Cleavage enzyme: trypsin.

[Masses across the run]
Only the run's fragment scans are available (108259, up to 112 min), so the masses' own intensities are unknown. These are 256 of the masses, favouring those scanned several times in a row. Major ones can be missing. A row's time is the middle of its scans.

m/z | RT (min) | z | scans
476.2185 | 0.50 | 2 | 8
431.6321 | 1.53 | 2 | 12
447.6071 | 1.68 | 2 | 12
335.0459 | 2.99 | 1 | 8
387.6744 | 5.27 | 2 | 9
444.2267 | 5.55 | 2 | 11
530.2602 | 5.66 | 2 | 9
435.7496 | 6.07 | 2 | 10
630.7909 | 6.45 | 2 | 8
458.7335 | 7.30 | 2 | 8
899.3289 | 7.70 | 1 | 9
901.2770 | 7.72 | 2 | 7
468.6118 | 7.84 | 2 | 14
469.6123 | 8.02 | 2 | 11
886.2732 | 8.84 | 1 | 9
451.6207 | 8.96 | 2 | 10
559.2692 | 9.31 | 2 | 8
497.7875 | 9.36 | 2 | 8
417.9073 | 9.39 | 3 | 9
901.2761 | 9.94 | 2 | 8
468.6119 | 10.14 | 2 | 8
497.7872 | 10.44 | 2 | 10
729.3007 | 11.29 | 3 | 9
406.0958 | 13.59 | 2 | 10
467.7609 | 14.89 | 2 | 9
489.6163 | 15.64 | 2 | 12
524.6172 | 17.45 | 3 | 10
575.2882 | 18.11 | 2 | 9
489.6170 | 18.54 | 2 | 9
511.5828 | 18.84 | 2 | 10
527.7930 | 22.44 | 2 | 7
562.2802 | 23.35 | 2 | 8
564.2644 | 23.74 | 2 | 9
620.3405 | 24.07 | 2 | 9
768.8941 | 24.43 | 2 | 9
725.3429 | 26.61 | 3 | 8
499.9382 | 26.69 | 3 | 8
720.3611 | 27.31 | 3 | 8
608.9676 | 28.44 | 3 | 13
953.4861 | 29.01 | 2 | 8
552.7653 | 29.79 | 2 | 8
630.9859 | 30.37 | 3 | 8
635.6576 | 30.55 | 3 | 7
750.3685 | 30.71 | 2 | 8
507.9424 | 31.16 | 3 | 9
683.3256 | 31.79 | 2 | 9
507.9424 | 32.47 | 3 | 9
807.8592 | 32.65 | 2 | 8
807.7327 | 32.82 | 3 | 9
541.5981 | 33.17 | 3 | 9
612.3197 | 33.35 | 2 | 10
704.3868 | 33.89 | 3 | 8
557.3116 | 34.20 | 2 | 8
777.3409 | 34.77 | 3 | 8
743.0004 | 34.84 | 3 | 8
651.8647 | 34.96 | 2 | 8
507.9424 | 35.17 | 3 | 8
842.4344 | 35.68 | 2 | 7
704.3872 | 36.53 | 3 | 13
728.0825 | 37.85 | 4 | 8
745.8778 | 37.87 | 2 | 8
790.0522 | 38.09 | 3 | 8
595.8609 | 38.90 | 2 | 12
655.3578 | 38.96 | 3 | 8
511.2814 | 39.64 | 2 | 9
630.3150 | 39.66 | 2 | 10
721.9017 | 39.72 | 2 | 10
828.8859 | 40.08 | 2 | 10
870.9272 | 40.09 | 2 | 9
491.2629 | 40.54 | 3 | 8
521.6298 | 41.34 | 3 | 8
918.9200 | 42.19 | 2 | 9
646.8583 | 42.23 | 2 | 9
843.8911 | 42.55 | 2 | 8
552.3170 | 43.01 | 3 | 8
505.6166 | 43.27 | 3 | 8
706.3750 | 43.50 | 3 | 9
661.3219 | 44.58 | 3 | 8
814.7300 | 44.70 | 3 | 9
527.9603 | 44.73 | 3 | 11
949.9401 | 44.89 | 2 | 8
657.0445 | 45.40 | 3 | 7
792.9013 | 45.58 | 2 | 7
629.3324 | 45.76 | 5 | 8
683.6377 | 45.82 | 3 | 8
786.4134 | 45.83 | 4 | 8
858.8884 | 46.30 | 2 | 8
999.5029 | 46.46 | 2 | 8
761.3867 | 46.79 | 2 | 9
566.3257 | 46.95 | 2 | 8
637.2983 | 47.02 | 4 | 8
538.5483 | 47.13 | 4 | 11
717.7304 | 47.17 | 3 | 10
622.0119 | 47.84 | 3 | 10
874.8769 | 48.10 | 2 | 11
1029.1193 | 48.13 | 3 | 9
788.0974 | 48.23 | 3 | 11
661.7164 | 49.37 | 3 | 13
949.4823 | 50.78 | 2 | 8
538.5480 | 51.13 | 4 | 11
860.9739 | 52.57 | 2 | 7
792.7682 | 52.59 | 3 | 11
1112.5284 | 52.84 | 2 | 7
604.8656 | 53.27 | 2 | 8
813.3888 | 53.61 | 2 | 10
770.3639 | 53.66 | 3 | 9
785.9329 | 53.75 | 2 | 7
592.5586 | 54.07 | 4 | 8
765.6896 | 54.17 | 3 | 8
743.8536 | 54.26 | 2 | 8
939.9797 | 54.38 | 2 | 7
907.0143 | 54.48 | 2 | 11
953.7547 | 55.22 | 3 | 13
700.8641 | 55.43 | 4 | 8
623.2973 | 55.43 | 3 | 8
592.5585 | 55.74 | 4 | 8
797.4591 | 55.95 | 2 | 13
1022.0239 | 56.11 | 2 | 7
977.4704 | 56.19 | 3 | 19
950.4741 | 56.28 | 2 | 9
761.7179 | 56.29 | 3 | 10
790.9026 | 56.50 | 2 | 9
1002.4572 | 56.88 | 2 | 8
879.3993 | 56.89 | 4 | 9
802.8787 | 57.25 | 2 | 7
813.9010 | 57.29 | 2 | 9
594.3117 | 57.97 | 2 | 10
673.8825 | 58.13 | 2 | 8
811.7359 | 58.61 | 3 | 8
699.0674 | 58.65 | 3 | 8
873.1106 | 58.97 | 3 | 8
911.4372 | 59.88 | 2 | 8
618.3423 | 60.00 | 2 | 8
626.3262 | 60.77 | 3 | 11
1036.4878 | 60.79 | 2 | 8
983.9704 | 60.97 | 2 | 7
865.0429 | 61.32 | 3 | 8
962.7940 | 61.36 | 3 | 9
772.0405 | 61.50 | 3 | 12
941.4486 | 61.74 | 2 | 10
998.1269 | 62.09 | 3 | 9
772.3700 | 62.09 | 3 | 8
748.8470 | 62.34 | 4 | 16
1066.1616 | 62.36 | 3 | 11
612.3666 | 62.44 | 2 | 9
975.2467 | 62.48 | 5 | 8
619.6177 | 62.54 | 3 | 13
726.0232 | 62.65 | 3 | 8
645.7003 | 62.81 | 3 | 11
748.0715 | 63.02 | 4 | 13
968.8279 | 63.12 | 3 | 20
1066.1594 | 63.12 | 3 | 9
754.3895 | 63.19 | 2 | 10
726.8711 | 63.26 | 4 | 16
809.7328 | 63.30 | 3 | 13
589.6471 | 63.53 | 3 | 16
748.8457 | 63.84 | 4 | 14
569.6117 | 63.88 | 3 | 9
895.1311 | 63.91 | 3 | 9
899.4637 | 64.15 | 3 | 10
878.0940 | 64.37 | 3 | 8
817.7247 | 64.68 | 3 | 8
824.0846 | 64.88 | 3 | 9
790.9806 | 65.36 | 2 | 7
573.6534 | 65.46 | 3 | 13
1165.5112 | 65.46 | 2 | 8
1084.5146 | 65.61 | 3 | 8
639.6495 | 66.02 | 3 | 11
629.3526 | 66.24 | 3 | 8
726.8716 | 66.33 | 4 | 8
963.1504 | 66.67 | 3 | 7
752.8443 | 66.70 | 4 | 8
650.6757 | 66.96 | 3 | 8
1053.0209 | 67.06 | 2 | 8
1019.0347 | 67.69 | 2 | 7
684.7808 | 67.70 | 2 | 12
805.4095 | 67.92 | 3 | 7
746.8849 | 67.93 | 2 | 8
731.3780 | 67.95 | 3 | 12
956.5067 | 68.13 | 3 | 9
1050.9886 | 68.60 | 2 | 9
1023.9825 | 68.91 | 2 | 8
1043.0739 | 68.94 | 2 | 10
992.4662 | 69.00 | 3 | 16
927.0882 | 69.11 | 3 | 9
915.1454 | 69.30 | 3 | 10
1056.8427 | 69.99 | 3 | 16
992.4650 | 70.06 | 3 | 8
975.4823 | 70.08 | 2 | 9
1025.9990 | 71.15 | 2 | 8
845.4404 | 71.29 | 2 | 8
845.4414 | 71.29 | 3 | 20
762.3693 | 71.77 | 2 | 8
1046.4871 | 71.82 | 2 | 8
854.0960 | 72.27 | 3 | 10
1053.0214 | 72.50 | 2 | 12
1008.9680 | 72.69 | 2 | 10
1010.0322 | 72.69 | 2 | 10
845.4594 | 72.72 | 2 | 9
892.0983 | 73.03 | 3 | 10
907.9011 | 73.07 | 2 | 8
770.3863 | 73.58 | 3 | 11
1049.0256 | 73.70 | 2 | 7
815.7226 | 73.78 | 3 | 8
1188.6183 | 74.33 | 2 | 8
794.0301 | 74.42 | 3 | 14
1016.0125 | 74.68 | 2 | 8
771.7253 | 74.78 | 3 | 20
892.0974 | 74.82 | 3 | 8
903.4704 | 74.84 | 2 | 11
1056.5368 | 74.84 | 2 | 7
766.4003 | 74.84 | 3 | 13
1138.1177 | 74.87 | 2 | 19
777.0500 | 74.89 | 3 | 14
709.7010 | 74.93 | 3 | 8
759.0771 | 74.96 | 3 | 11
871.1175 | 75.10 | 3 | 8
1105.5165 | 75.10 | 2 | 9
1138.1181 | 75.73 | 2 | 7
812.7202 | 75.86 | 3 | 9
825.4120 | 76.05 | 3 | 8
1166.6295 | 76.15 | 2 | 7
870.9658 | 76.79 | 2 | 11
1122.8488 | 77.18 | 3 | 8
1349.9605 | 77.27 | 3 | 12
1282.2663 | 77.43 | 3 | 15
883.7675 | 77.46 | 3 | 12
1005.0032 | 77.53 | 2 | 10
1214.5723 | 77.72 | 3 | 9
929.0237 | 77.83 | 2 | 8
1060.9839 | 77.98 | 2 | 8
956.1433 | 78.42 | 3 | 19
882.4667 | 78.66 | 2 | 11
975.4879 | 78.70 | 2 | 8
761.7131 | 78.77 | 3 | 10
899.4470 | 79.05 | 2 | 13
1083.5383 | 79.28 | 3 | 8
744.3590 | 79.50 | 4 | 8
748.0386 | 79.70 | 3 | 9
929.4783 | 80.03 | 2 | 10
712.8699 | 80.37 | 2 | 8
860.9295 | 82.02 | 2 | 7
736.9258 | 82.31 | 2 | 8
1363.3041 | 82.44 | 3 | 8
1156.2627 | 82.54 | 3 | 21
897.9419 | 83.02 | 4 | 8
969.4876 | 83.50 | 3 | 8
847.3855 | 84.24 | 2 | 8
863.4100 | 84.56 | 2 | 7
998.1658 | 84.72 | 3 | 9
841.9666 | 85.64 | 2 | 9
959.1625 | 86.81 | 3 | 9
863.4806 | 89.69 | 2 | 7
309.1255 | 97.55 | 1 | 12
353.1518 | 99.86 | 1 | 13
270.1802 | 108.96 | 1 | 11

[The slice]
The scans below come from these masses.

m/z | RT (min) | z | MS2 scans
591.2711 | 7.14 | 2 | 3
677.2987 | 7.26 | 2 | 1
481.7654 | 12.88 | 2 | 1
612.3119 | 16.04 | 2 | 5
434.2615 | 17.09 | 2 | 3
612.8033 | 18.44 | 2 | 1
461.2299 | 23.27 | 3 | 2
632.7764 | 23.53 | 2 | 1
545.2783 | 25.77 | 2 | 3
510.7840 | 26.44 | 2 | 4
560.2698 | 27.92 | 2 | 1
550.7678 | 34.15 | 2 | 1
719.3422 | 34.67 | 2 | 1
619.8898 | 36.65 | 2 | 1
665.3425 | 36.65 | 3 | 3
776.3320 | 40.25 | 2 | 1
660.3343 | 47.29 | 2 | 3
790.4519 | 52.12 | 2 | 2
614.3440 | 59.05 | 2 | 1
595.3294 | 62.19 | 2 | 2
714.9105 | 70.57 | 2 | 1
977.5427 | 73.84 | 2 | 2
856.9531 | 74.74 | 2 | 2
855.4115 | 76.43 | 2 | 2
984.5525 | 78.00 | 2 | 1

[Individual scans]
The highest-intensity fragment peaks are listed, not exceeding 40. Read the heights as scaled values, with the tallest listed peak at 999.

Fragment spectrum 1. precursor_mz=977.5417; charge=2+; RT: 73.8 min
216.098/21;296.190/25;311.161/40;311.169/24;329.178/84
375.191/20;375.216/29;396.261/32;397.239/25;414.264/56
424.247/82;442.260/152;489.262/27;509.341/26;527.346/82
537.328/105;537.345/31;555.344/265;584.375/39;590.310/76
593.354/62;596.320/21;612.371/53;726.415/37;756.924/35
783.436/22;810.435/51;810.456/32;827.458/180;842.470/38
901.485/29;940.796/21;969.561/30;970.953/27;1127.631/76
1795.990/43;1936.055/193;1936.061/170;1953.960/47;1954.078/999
Candidate sequences:
1) GTLGLIGNTPLVEVTNVEK [confident]
Peak labels:
375.22	y3
489.26	y4
590.31	y5
1127.63	y10
756.92	y14^2
1795.99	y17
329.18	b4
442.26	b5
555.34	b6
612.37	b7
726.42	b8
827.46	b9
311.17	b4-H2O
424.25	b5-H2O
537.35	b6-H2O
810.44	b9-NH3
584.38	a7
1954.08	precursor

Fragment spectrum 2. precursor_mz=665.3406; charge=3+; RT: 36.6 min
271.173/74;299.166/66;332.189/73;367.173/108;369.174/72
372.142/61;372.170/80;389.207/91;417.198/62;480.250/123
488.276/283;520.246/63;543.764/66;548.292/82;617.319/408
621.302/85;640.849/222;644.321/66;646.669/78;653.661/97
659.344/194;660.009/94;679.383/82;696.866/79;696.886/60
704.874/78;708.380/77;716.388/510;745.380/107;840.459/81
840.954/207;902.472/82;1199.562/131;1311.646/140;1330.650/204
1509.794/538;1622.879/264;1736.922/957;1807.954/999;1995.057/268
Candidate sequences:
1) GEAGGITQHIGASVVEVGGQK [confident]
Peak labels:
332.19	y3
389.21	y4
488.28	y5
617.32	y6
716.39	y7
902.47	y9
640.85	y13^2
704.87	y14^2
1509.79	y15
1622.88	y16
840.46	y17^2
1736.92	y18
1807.95	y19
372.14	b5
417.20	b9-H2O^2
659.34	precursor-H2O^3
367.17	internal-TQH
480.25	internal-ITQH

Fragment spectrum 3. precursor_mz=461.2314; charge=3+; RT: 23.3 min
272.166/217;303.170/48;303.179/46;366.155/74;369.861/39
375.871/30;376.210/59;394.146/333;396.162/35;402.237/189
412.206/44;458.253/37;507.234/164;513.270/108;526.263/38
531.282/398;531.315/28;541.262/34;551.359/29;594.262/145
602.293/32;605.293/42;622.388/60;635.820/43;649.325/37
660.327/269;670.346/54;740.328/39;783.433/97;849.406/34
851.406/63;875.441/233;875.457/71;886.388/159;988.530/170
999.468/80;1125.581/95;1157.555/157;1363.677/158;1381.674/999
Candidate sequences:
1) C(pyrocam)LHLSKEEVQR [leaning]
Peak labels:
303.18	y2
402.24	y3
531.28	y4
660.33	y5
875.46	y7
988.53	y8
1125.58	y9
375.87	y9^3
394.15	b3
507.23	b4
594.26	b5
851.41	b7
513.27	y4-H2O
366.16	a3
1381.67	precursor

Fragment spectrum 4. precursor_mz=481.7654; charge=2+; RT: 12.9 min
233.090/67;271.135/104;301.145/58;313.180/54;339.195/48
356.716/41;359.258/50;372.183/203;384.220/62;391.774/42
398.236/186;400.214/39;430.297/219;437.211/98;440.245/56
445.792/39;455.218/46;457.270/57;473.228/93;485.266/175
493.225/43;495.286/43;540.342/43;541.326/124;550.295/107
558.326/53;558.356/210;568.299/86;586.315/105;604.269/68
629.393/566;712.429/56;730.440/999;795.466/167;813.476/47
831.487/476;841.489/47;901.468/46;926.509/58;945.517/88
Candidate sequences:
1) MTTAQAIVK [confident]
Peak labels:
359.26	y3
430.30	y4
558.36	y5
629.39	y6
730.44	y7
831.49	y8
233.09	b2
604.27	b6
541.33	y5-NH3
712.43	y7-H2O
356.72	y7-H2O^2
813.48	y8-H2O
271.14	internal-AQA
372.18	internal-TAQA
384.22	internal-AQAI

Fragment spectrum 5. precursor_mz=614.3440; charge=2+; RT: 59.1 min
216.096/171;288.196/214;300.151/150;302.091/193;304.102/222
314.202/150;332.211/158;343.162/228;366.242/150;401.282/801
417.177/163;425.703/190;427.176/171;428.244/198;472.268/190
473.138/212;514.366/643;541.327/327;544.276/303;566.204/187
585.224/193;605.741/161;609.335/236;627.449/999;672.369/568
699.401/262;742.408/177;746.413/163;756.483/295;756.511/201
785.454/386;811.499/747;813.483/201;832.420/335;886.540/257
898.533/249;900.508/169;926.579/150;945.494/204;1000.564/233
Candidate sequences:
1) INDEELLLLR [confident]
Peak labels:
288.20	y2
401.28	y3
514.37	y4
627.45	y5
756.51	y6
1000.56	y8
343.16	b3

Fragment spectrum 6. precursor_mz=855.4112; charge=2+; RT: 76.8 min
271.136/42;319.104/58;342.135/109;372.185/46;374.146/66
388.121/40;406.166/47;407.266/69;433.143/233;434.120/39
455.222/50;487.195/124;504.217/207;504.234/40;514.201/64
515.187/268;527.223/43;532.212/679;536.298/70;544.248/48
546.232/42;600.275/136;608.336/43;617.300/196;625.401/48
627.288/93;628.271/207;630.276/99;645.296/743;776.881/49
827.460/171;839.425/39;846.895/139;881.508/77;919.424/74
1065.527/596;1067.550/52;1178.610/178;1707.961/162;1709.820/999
Candidate sequences:
1) TGC(cam)NVLPETMAELFK [confident]
Peak labels:
407.27	y3
536.30	y4
839.43	y7
1065.53	y9
1178.61	y10
319.10	b3
433.14	b4
532.21	b5
645.30	b6
514.20	b5-H2O
515.19	b5-NH3
627.29	b6-H2O
628.27	b6-NH3
504.22	a5
617.30	a6
846.90	precursor-NH3^2
374.15	internal-C(cam)NV

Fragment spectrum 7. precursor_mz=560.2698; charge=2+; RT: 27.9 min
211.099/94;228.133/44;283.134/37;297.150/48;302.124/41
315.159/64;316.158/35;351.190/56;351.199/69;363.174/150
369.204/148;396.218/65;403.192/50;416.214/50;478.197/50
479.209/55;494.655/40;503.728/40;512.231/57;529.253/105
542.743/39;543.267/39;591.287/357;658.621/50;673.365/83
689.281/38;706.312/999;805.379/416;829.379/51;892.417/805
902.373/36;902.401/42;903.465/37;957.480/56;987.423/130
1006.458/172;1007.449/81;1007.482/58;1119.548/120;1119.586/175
Candidate sequences: no peptide assigned

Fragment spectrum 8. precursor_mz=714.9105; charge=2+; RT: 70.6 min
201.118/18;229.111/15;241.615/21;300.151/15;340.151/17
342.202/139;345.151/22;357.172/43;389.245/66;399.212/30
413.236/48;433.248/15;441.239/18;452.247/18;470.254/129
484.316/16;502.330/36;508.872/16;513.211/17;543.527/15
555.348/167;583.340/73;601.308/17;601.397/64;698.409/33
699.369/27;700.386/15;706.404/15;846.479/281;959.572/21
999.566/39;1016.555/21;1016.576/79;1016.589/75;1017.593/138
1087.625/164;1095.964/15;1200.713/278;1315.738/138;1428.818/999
Candidate sequences: no confident match

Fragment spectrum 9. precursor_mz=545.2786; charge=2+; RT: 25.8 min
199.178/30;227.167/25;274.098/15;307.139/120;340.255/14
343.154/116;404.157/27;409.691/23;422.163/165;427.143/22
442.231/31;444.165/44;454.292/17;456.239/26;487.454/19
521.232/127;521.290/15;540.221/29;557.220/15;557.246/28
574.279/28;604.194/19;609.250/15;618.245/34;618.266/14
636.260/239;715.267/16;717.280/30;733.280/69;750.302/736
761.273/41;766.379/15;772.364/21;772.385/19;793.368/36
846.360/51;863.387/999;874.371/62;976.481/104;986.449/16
Candidate sequences:
1) LIINDVDC(cam)K [confident]
Peak labels:
307.14	y2
422.16	y3
521.23	y4
636.26	y5
750.30	y6
863.39	y7
976.48	y8
340.26	b3
454.29	b4
404.16	y3-H2O
618.25	y5-H2O
733.28	y6-NH3
846.36	y7-NH3
766.38	b7-NH3
199.18	a2
444.17	internal-NDVD
456.24	internal-IIND

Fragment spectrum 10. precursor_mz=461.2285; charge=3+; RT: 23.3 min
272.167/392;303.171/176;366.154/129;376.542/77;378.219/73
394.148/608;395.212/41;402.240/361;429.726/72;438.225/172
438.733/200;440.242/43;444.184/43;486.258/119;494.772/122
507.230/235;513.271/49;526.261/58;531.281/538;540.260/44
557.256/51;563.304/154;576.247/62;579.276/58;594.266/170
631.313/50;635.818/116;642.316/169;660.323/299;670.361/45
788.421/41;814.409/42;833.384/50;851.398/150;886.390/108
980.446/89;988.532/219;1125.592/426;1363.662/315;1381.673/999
Candidate sequences:
1) C(pyrocam)LHLSKEEVQR [leaning]
Peak labels:
303.17	y2
402.24	y3
531.28	y4
660.32	y5
788.42	y6
438.23	y7^2
988.53	y8
494.77	y8^2
1125.59	y9
563.30	y9^2
394.15	b3
507.23	b4
594.27	b5
851.40	b7
980.45	b8
540.26	b9^2
513.27	y4-H2O
642.32	y5-H2O
429.73	y7-NH3^2
486.26	y8-NH3^2
576.25	b5-H2O
833.38	b7-H2O
366.15	a3
1381.67	precursor

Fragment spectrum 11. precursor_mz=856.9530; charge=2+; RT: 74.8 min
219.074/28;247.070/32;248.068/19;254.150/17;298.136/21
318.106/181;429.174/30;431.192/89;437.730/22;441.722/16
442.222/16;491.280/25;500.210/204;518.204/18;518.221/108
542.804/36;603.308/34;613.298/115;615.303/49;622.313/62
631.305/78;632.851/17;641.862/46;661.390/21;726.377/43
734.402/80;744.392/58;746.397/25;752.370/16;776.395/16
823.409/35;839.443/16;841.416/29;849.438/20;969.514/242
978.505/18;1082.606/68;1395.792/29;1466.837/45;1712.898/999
Candidate sequences:
1) DMALSILPHLMTTAAK [confident]
Peak labels:
491.28	y5
622.31	y6
969.51	y9
1082.61	y10
641.86	y12^2
1395.79	y13
1466.84	y14
247.07	b2
318.11	b3
431.19	b4
518.22	b5
631.31	b6
744.39	b7
978.51	b9
632.85	y12-H2O^2
500.21	b5-H2O
613.30	b6-H2O
726.38	b7-H2O
219.07	a2
1712.90	precursor

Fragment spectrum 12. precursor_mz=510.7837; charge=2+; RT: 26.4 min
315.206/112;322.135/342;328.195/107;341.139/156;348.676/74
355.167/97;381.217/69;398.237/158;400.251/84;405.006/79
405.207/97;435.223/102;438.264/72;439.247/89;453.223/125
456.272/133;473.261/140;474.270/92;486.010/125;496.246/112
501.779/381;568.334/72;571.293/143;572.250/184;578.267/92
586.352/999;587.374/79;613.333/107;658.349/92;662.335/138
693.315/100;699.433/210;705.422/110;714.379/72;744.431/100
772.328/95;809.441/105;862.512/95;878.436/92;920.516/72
Candidate sequences:
1) TGYLLGATPK [fairly confident]
Peak labels:
473.26	y5
586.35	y6
699.43	y7
862.51	y8
322.14	b3
435.22	b4
398.24	y4-H2O
568.33	y6-H2O
658.35	b7-H2O
501.78	precursor-H2O^2

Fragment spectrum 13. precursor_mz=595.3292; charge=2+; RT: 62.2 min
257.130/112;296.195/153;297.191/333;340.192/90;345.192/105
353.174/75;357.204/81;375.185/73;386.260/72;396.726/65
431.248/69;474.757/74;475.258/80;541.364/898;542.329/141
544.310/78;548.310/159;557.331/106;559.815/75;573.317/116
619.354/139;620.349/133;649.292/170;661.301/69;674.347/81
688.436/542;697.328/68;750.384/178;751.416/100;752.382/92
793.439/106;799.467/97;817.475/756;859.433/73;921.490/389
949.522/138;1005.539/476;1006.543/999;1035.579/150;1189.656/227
Candidate sequences:
1) ALGMEFPVVVK [confident]
Peak labels:
541.36	y5
688.44	y6
817.48	y7
474.76	y8^2
1005.54	y9
559.82	y10^2
649.29	b6
799.47	y7-H2O
1189.66	precursor
296.20	internal-PVV
475.26	y8^2 iso1

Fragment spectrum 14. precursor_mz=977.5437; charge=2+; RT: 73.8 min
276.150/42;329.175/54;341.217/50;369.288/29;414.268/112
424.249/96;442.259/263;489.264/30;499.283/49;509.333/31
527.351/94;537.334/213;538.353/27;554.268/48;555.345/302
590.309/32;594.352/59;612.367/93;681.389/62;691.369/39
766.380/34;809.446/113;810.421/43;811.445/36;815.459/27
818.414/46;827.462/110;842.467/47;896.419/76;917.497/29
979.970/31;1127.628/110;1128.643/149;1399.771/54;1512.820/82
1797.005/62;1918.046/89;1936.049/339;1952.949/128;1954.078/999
Same precursor as scan 1 and at about the same time. Recurring here: scan 1's b4, b5, b6, b7, b9, y4, y5 and y10.
Candidate sequences:
1) GTLGLIGNTPLVEVTNVEK [fairly confident]
Peak labels:
276.15	y2
489.26	y4
590.31	y5
818.41	y7
917.50	y8
1127.63	y10
1512.82	y14
329.18	b4
442.26	b5
555.35	b6
612.37	b7
827.46	b9
691.37	y13-H2O^2
424.25	b5-H2O
537.33	b6-H2O
594.35	b7-H2O
809.45	b9-H2O
810.42	b9-NH3
414.27	a5
527.35	a6
1954.08	precursor
341.22	internal-GLIG

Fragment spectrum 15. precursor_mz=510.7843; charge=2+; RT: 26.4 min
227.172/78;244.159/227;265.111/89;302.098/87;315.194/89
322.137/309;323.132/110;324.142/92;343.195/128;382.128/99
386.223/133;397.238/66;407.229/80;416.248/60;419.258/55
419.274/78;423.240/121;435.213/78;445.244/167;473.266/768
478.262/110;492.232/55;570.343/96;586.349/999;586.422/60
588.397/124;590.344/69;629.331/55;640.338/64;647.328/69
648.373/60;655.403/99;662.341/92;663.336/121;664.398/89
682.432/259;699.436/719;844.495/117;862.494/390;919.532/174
Same precursor as scan 12 and at about the same time. The peaks in common include that scan's b3, b4, y5, y6, y7 and y8.
Candidate sequences:
1) TGYLLGATPK [confident]
Peak labels:
244.16	y2
416.25	y4
473.27	y5
586.35	y6
699.44	y7
862.49	y8
919.53	y9
322.14	b3
435.21	b4
844.50	y8-H2O
423.24	y8-NH3^2
227.17	internal-LL
343.20	internal-LGAT

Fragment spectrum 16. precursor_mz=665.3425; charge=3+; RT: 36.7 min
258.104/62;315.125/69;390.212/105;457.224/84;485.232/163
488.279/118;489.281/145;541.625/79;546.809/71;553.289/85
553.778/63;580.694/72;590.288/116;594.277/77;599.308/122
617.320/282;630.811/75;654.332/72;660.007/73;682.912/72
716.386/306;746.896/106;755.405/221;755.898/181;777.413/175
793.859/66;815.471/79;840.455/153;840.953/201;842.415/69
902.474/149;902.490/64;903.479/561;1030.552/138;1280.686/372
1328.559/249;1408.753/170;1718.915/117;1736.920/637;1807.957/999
The same precursor as scan 2 and at about the same time. Shared peaks include that scan's y5, y6, y7, y9, y17^2, y18 and y19.
Candidate sequences:
1) GEAGGITQHIGASVVEVGGQK [confident]
Peak labels:
488.28	y5
617.32	y6
716.39	y7
815.47	y8
902.49	y9
1030.55	y11
1280.69	y13
1408.75	y14
755.41	y15^2
840.46	y17^2
1736.92	y18
1807.96	y19
258.10	b3
315.13	b4
485.23	b6
590.29	b13^2
599.31	y6-H2O
746.90	y15-NH3^2
1718.92	y18-H2O
630.81	b14-H2O^2
840.95	y17^2 iso1

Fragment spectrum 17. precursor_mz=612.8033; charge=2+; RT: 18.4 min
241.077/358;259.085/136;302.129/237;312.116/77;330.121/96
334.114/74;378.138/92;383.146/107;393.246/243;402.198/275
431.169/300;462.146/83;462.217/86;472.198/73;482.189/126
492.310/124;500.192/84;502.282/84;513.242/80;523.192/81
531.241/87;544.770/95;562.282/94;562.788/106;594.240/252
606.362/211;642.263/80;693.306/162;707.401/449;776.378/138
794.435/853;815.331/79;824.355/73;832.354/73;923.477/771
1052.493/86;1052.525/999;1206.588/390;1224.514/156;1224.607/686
Candidate sequences:
1) TAQ(deam)ESTNVFVK [confident]
Peak labels:
393.25	y3
492.31	y4
606.36	y5
707.40	y6
794.44	y7
923.48	y8
1052.53	y9
562.28	y10^2
302.13	b3
431.17	b4
832.35	b8
500.19	b5-H2O
815.33	b8-NH3
1224.61	precursor
402.20	internal-STNV
562.79	y10^2 iso1

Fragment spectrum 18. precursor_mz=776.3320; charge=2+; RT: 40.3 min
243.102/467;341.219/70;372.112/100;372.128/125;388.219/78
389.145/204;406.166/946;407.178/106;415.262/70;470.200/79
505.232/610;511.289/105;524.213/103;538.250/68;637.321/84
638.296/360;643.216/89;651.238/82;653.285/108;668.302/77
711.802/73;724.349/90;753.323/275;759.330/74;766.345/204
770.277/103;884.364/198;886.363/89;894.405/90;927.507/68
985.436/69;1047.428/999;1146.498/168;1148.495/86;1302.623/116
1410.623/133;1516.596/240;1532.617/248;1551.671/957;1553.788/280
Candidate sequences:
1) NQYVYMDTC(cam)VMK [fairly confident]
Peak labels:
638.30	y5
753.32	y6
884.36	y7
1047.43	y8
524.21	y8^2
1146.50	y9
406.17	b3
505.23	b4
668.30	b5
389.15	b3-NH3

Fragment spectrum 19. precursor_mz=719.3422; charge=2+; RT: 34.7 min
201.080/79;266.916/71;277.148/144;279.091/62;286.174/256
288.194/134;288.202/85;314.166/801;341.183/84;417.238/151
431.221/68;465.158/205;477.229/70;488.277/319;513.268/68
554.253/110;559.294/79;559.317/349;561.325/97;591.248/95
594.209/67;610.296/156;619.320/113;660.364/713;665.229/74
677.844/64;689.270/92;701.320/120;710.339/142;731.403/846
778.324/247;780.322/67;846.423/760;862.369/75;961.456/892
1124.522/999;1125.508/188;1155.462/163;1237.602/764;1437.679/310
Candidate sequences:
1) AEIYDDATAAEIR [confident]
Peak labels:
288.20	y2
417.24	y3
488.28	y4
559.32	y5
660.36	y6
731.40	y7
846.42	y8
961.46	y9
1124.52	y10
1237.60	y11
314.17	b3
477.23	b4
778.32	b7
554.25	y10-NH3^2
610.30	y11-H2O^2
689.27	b6-H2O
286.17	a3
710.34	precursor-H2O^2
1437.68	precursor
465.16	internal-YDDA

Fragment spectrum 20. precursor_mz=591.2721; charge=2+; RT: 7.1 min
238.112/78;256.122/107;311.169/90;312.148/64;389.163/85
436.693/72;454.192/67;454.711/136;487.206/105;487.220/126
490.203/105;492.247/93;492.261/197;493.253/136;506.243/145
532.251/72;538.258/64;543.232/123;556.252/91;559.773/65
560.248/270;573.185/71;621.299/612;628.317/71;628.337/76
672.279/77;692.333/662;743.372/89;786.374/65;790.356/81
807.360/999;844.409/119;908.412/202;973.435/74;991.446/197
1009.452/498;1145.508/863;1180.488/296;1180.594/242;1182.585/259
Candidate sequences:
1) ATTTDAEGM(ox)IR [confident]
Peak labels:
492.26	y4
621.30	y5
692.33	y6
807.36	y7
908.41	y8
454.71	y8^2
1009.45	y9
490.20	b5
628.34	y6-CH4SO
844.41	y8-CH4SO
991.45	y9-H2O
543.23	b6-H2O
672.28	b7-H2O
389.16	internal-TTDA

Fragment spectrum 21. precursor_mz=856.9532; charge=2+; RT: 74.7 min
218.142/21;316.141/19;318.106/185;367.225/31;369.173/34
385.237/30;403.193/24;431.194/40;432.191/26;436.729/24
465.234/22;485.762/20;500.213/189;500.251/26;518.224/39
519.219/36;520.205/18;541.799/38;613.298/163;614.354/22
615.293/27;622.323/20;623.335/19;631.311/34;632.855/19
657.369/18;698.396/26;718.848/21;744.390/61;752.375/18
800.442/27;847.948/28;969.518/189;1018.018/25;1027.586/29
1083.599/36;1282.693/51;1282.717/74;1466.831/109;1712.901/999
The same precursor as scan 11 and at about the same time. Shared peaks include scan 11's b3, b4, b5, b6, b7, y6, y9 and y14.
Candidate sequences:
1) DMALSILPHLMTTAAK [confident]
Peak labels:
622.32	y6
436.73	y8^2
969.52	y9
541.80	y10^2
1282.72	y12
698.40	y13^2
1466.83	y14
318.11	b3
431.19	b4
518.22	b5
631.31	b6
744.39	b7
632.86	y12-H2O^2
500.21	b5-H2O
613.30	b6-H2O
847.95	precursor-H2O^2
1712.90	precursor

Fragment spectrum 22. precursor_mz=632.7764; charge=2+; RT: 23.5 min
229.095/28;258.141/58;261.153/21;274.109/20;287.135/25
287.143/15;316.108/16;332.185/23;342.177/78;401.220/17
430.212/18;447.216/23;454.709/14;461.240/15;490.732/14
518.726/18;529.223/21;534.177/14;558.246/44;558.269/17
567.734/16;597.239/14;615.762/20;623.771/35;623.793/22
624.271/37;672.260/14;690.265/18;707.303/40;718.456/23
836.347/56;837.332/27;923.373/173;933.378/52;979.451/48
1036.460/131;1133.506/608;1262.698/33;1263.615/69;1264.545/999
Candidate sequences:
1) MPLSEMEDANK [confident]
Peak labels:
261.15	y2
447.22	y4
707.30	y6
836.35	y7
923.37	y8
1036.46	y9
518.73	y9^2
1133.51	y10
558.27	b5
933.38	b8
558.25	y5-H2O
690.27	y6-NH3
623.77	precursor-H2O^2
624.27	precursor-NH3^2
1264.55	precursor

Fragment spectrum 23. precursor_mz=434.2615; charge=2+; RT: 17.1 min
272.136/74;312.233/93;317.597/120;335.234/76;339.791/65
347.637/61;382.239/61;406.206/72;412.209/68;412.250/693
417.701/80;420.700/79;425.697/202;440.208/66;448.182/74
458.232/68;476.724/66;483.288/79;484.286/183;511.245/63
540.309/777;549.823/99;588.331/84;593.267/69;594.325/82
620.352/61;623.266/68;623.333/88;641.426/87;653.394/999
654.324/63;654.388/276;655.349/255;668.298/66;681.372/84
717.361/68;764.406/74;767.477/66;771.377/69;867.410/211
Candidate sequences:
1) TLIGAPAPK [confident]
Peak labels:
412.25	y4
483.29	y5
540.31	y6
653.39	y7

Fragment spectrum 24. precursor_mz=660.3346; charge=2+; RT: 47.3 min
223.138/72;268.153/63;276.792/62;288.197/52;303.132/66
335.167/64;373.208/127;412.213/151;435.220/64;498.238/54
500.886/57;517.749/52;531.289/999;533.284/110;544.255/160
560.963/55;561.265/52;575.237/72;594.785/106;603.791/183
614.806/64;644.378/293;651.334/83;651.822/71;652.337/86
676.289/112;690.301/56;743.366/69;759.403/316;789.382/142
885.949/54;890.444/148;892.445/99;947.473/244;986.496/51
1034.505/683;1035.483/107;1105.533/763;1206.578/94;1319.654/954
Candidate sequences:
1) LTASGMDIPVGMK [confident]
Peak labels:
335.17	y3
531.29	y5
644.38	y6
759.40	y7
890.44	y8
947.47	y9
1034.51	y10
517.75	y10^2
1105.53	y11
1206.58	y12
603.79	y12^2
373.21	b4
561.27	b6
676.29	b7
789.38	b8
544.26	y11-H2O^2
594.79	y12-H2O^2
412.21	b5-H2O
651.33	precursor-H2O^2
651.82	precursor-NH3^2
1319.65	precursor

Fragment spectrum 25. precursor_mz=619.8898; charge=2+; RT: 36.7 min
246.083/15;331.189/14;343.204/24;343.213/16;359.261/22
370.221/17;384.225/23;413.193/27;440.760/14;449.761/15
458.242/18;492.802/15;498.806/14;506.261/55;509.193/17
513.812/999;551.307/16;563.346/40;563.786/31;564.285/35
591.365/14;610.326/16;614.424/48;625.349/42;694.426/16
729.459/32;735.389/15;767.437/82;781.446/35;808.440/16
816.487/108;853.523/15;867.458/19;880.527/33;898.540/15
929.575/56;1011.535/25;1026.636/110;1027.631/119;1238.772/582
Candidate sequences:
1) LVPLSDRVVLK [confident]
Peak labels:
359.26	y3
614.42	y5
729.46	y6
816.49	y7
929.58	y8
1026.64	y9
513.81	y9^2
563.35	y10^2
625.35	b6
781.45	b7
880.53	b8
440.76	b8^2
1238.77	precursor
1027.63	y9 iso1

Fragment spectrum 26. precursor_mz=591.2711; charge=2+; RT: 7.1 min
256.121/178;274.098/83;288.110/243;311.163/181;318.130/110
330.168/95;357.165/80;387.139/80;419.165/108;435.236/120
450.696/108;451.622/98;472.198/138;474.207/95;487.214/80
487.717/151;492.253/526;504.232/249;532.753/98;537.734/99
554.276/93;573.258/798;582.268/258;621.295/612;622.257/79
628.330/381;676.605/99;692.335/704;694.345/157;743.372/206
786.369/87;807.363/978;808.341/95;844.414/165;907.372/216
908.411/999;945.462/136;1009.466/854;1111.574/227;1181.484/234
Same precursor as scan 20 and at about the same time. The peaks in common include scan 20's y4, y5, y6, y7, y8 and y9.
Candidate sequences:
1) ATTTDAEGM(ox)IR [confident]
Peak labels:
435.24	y3
492.25	y4
621.30	y5
692.34	y6
807.36	y7
908.41	y8
1009.47	y9
844.41	y8-CH4SO
945.46	y9-CH4SO
472.20	b5-H2O
582.27	precursor-H2O^2
318.13	internal-TTD

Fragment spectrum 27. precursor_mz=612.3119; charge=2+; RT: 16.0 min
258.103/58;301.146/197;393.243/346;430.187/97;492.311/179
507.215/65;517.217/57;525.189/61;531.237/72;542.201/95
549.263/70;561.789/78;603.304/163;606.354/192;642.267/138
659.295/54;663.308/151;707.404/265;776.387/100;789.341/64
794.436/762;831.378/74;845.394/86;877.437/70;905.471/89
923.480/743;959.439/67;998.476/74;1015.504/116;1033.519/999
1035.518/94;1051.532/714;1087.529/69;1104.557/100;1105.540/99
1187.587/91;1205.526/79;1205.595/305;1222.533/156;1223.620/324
Relative to scan 17, the neutral mass is about 0.98 Da lighter. Recurring here: that scan's y3, y4, y5, y6, y7 and y8. Shifted by that mass, divided by the ion's charge: that scan's b3 to 301.15, b4 to 430.19, b8 to 831.38, y9 to 1051.53, y10^2 to 561.79.
Candidate sequences:
1) TAQESTNVFVK [confident]
Peak labels:
393.24	y3
492.31	y4
606.35	y5
707.40	y6
794.44	y7
923.48	y8
1051.53	y9
561.79	y10^2
301.15	b3
430.19	b4
517.22	b5
831.38	b8
905.47	y8-H2O
1033.52	y9-H2O
1104.56	y10-H2O
1105.54	y10-NH3
603.30	precursor-H2O^2
1223.62	precursor

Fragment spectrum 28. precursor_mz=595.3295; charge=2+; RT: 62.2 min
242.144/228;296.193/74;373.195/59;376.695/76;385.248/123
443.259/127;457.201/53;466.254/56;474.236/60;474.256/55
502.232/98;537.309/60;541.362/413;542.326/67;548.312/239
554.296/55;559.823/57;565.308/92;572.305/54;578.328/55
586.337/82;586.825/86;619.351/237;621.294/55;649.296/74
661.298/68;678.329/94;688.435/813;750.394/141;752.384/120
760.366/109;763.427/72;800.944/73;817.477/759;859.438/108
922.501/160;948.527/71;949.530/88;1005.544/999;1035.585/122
Same precursor as scan 13 and at about the same time. Shared peaks include that scan's b6, y5, y6, y7, y9 and y10^2.
Candidate sequences:
1) ALGMEFPVVVK [confident]
Peak labels:
541.36	y5
688.44	y6
817.48	y7
948.53	y8
1005.54	y9
559.82	y10^2
373.20	b4
502.23	b5
649.30	b6
466.25	y8-NH3^2
474.24	a5
586.34	precursor-H2O^2
586.83	precursor-NH3^2
Looks chimeric with: ITGHTELIGLMAYPIR (3+), giving y5 619.35, y6 750.39, b9 922.50, b10 1035.59

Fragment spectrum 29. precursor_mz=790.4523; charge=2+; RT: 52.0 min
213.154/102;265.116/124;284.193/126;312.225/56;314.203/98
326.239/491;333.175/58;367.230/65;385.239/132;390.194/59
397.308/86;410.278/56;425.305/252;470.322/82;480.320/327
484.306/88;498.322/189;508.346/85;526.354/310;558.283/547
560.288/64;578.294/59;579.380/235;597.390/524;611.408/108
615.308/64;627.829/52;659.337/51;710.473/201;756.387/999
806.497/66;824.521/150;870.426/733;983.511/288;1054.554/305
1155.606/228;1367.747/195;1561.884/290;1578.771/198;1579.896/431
Candidate sequences:
1) IPVFPDSNLLLAPAI [tentative]
Peak labels:
484.31	y5
597.39	y6
710.47	y7
824.52	y8
756.39	b7
870.43	b8
983.51	b9
1579.90	precursor

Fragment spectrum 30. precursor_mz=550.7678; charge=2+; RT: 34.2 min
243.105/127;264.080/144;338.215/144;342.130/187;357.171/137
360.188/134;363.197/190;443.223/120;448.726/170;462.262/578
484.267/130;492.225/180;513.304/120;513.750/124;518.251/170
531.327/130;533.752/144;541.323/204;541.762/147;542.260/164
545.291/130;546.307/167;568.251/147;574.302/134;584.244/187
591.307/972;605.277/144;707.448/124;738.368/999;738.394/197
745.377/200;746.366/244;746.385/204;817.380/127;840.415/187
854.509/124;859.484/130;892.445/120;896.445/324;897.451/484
Candidate sequences:
1) GFGTFEVSTR [confident]
Peak labels:
363.20	y3
462.26	y4
591.31	y5
738.37	y6
896.45	y8
448.73	y8^2
513.75	y9-NH3^2
492.23	b5-H2O
541.76	precursor-H2O^2
542.26	precursor-NH3^2

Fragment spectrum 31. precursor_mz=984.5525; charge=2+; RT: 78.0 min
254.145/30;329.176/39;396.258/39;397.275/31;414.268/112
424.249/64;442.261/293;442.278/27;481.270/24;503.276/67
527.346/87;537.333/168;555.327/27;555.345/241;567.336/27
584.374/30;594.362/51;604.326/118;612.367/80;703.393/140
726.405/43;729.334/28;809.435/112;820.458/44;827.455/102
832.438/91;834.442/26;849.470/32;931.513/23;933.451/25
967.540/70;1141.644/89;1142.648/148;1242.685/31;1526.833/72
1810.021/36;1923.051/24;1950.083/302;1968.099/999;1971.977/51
Compared with scan 14, this peptide measures about 14.02 Da heavier. Shared peaks include that scan's b4, b5, b6, b7 and b9. Moved by the same mass: that scan's y4 to 503.28, y5 to 604.33, y7 to 832.44, y8 to 931.51, y10 to 1141.64.
Candidate sequences:
1) GTLGLIGNTPLVEVTNVE(me)K [fairly confident]
Peak labels:
503.28	y4
604.33	y5
703.39	y6
832.44	y7
931.51	y8
1141.64	y10
1242.69	y11
1526.83	y14
820.46	y15^2
1810.02	y17
329.18	b4
442.26	b5
555.35	b6
612.37	b7
726.41	b8
827.46	b9
254.15	b3-H2O
424.25	b5-H2O
537.33	b6-H2O
594.36	b7-H2O
809.44	b9-H2O
414.27	a5
584.37	a7
397.28	internal-LGLI

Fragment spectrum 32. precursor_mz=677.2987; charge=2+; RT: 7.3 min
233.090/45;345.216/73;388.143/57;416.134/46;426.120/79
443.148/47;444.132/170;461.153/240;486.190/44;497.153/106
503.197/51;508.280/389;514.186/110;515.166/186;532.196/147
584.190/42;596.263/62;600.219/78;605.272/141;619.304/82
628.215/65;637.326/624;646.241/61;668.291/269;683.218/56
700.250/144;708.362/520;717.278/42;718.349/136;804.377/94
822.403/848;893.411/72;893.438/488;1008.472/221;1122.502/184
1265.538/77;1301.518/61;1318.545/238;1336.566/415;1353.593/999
Candidate sequences:
1) SGSNDANAEYVAR [confident]
Peak labels:
345.22	y3
508.28	y4
637.33	y5
708.36	y6
822.40	y7
893.44	y8
1008.47	y9
1122.50	y10
605.27	y11^2
461.15	b5
532.20	b6
646.24	b7
717.28	b8
596.26	y11-H2O^2
443.15	b5-H2O
444.13	b5-NH3
514.19	b6-H2O
515.17	b6-NH3
700.25	b8-NH3
668.29	precursor-H2O^2
1353.59	precursor
388.14	internal-SNDA

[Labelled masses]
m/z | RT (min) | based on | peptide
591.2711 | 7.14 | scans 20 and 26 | ATTTDAEGM(ox)IR
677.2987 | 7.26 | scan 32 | SGSNDANAEYVAR
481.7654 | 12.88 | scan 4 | MTTAQAIVK
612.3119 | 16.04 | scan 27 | TAQESTNVFVK
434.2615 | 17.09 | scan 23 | TLIGAPAPK
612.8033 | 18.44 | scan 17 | TAQ(deam)ESTNVFVK
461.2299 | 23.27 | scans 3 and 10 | C(pyrocam)LHLSKEEVQR (uncertain)
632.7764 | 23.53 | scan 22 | MPLSEMEDANK
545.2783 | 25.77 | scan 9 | LIINDVDC(cam)K
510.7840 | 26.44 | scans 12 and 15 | TGYLLGATPK
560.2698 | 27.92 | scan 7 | unknown
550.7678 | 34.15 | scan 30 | GFGTFEVSTR
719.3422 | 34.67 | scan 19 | AEIYDDATAAEIR
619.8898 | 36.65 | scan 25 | LVPLSDRVVLK
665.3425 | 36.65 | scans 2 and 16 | GEAGGITQHIGASVVEVGGQK
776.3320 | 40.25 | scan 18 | NQYVYMDTC(cam)VMK
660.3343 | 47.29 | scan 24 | LTASGMDIPVGMK
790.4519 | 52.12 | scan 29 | IPVFPDSNLLLAPAI (only a guess)
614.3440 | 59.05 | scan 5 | INDEELLLLR
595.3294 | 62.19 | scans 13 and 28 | ALGMEFPVVVK
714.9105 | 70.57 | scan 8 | unknown
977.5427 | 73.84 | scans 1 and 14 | GTLGLIGNTPLVEVTNVEK
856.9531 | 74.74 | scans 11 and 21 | DMALSILPHLMTTAAK
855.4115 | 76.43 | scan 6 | TGC(cam)NVLPETMAELFK
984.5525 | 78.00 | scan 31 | GTLGLIGNTPLVEVTNVE(me)K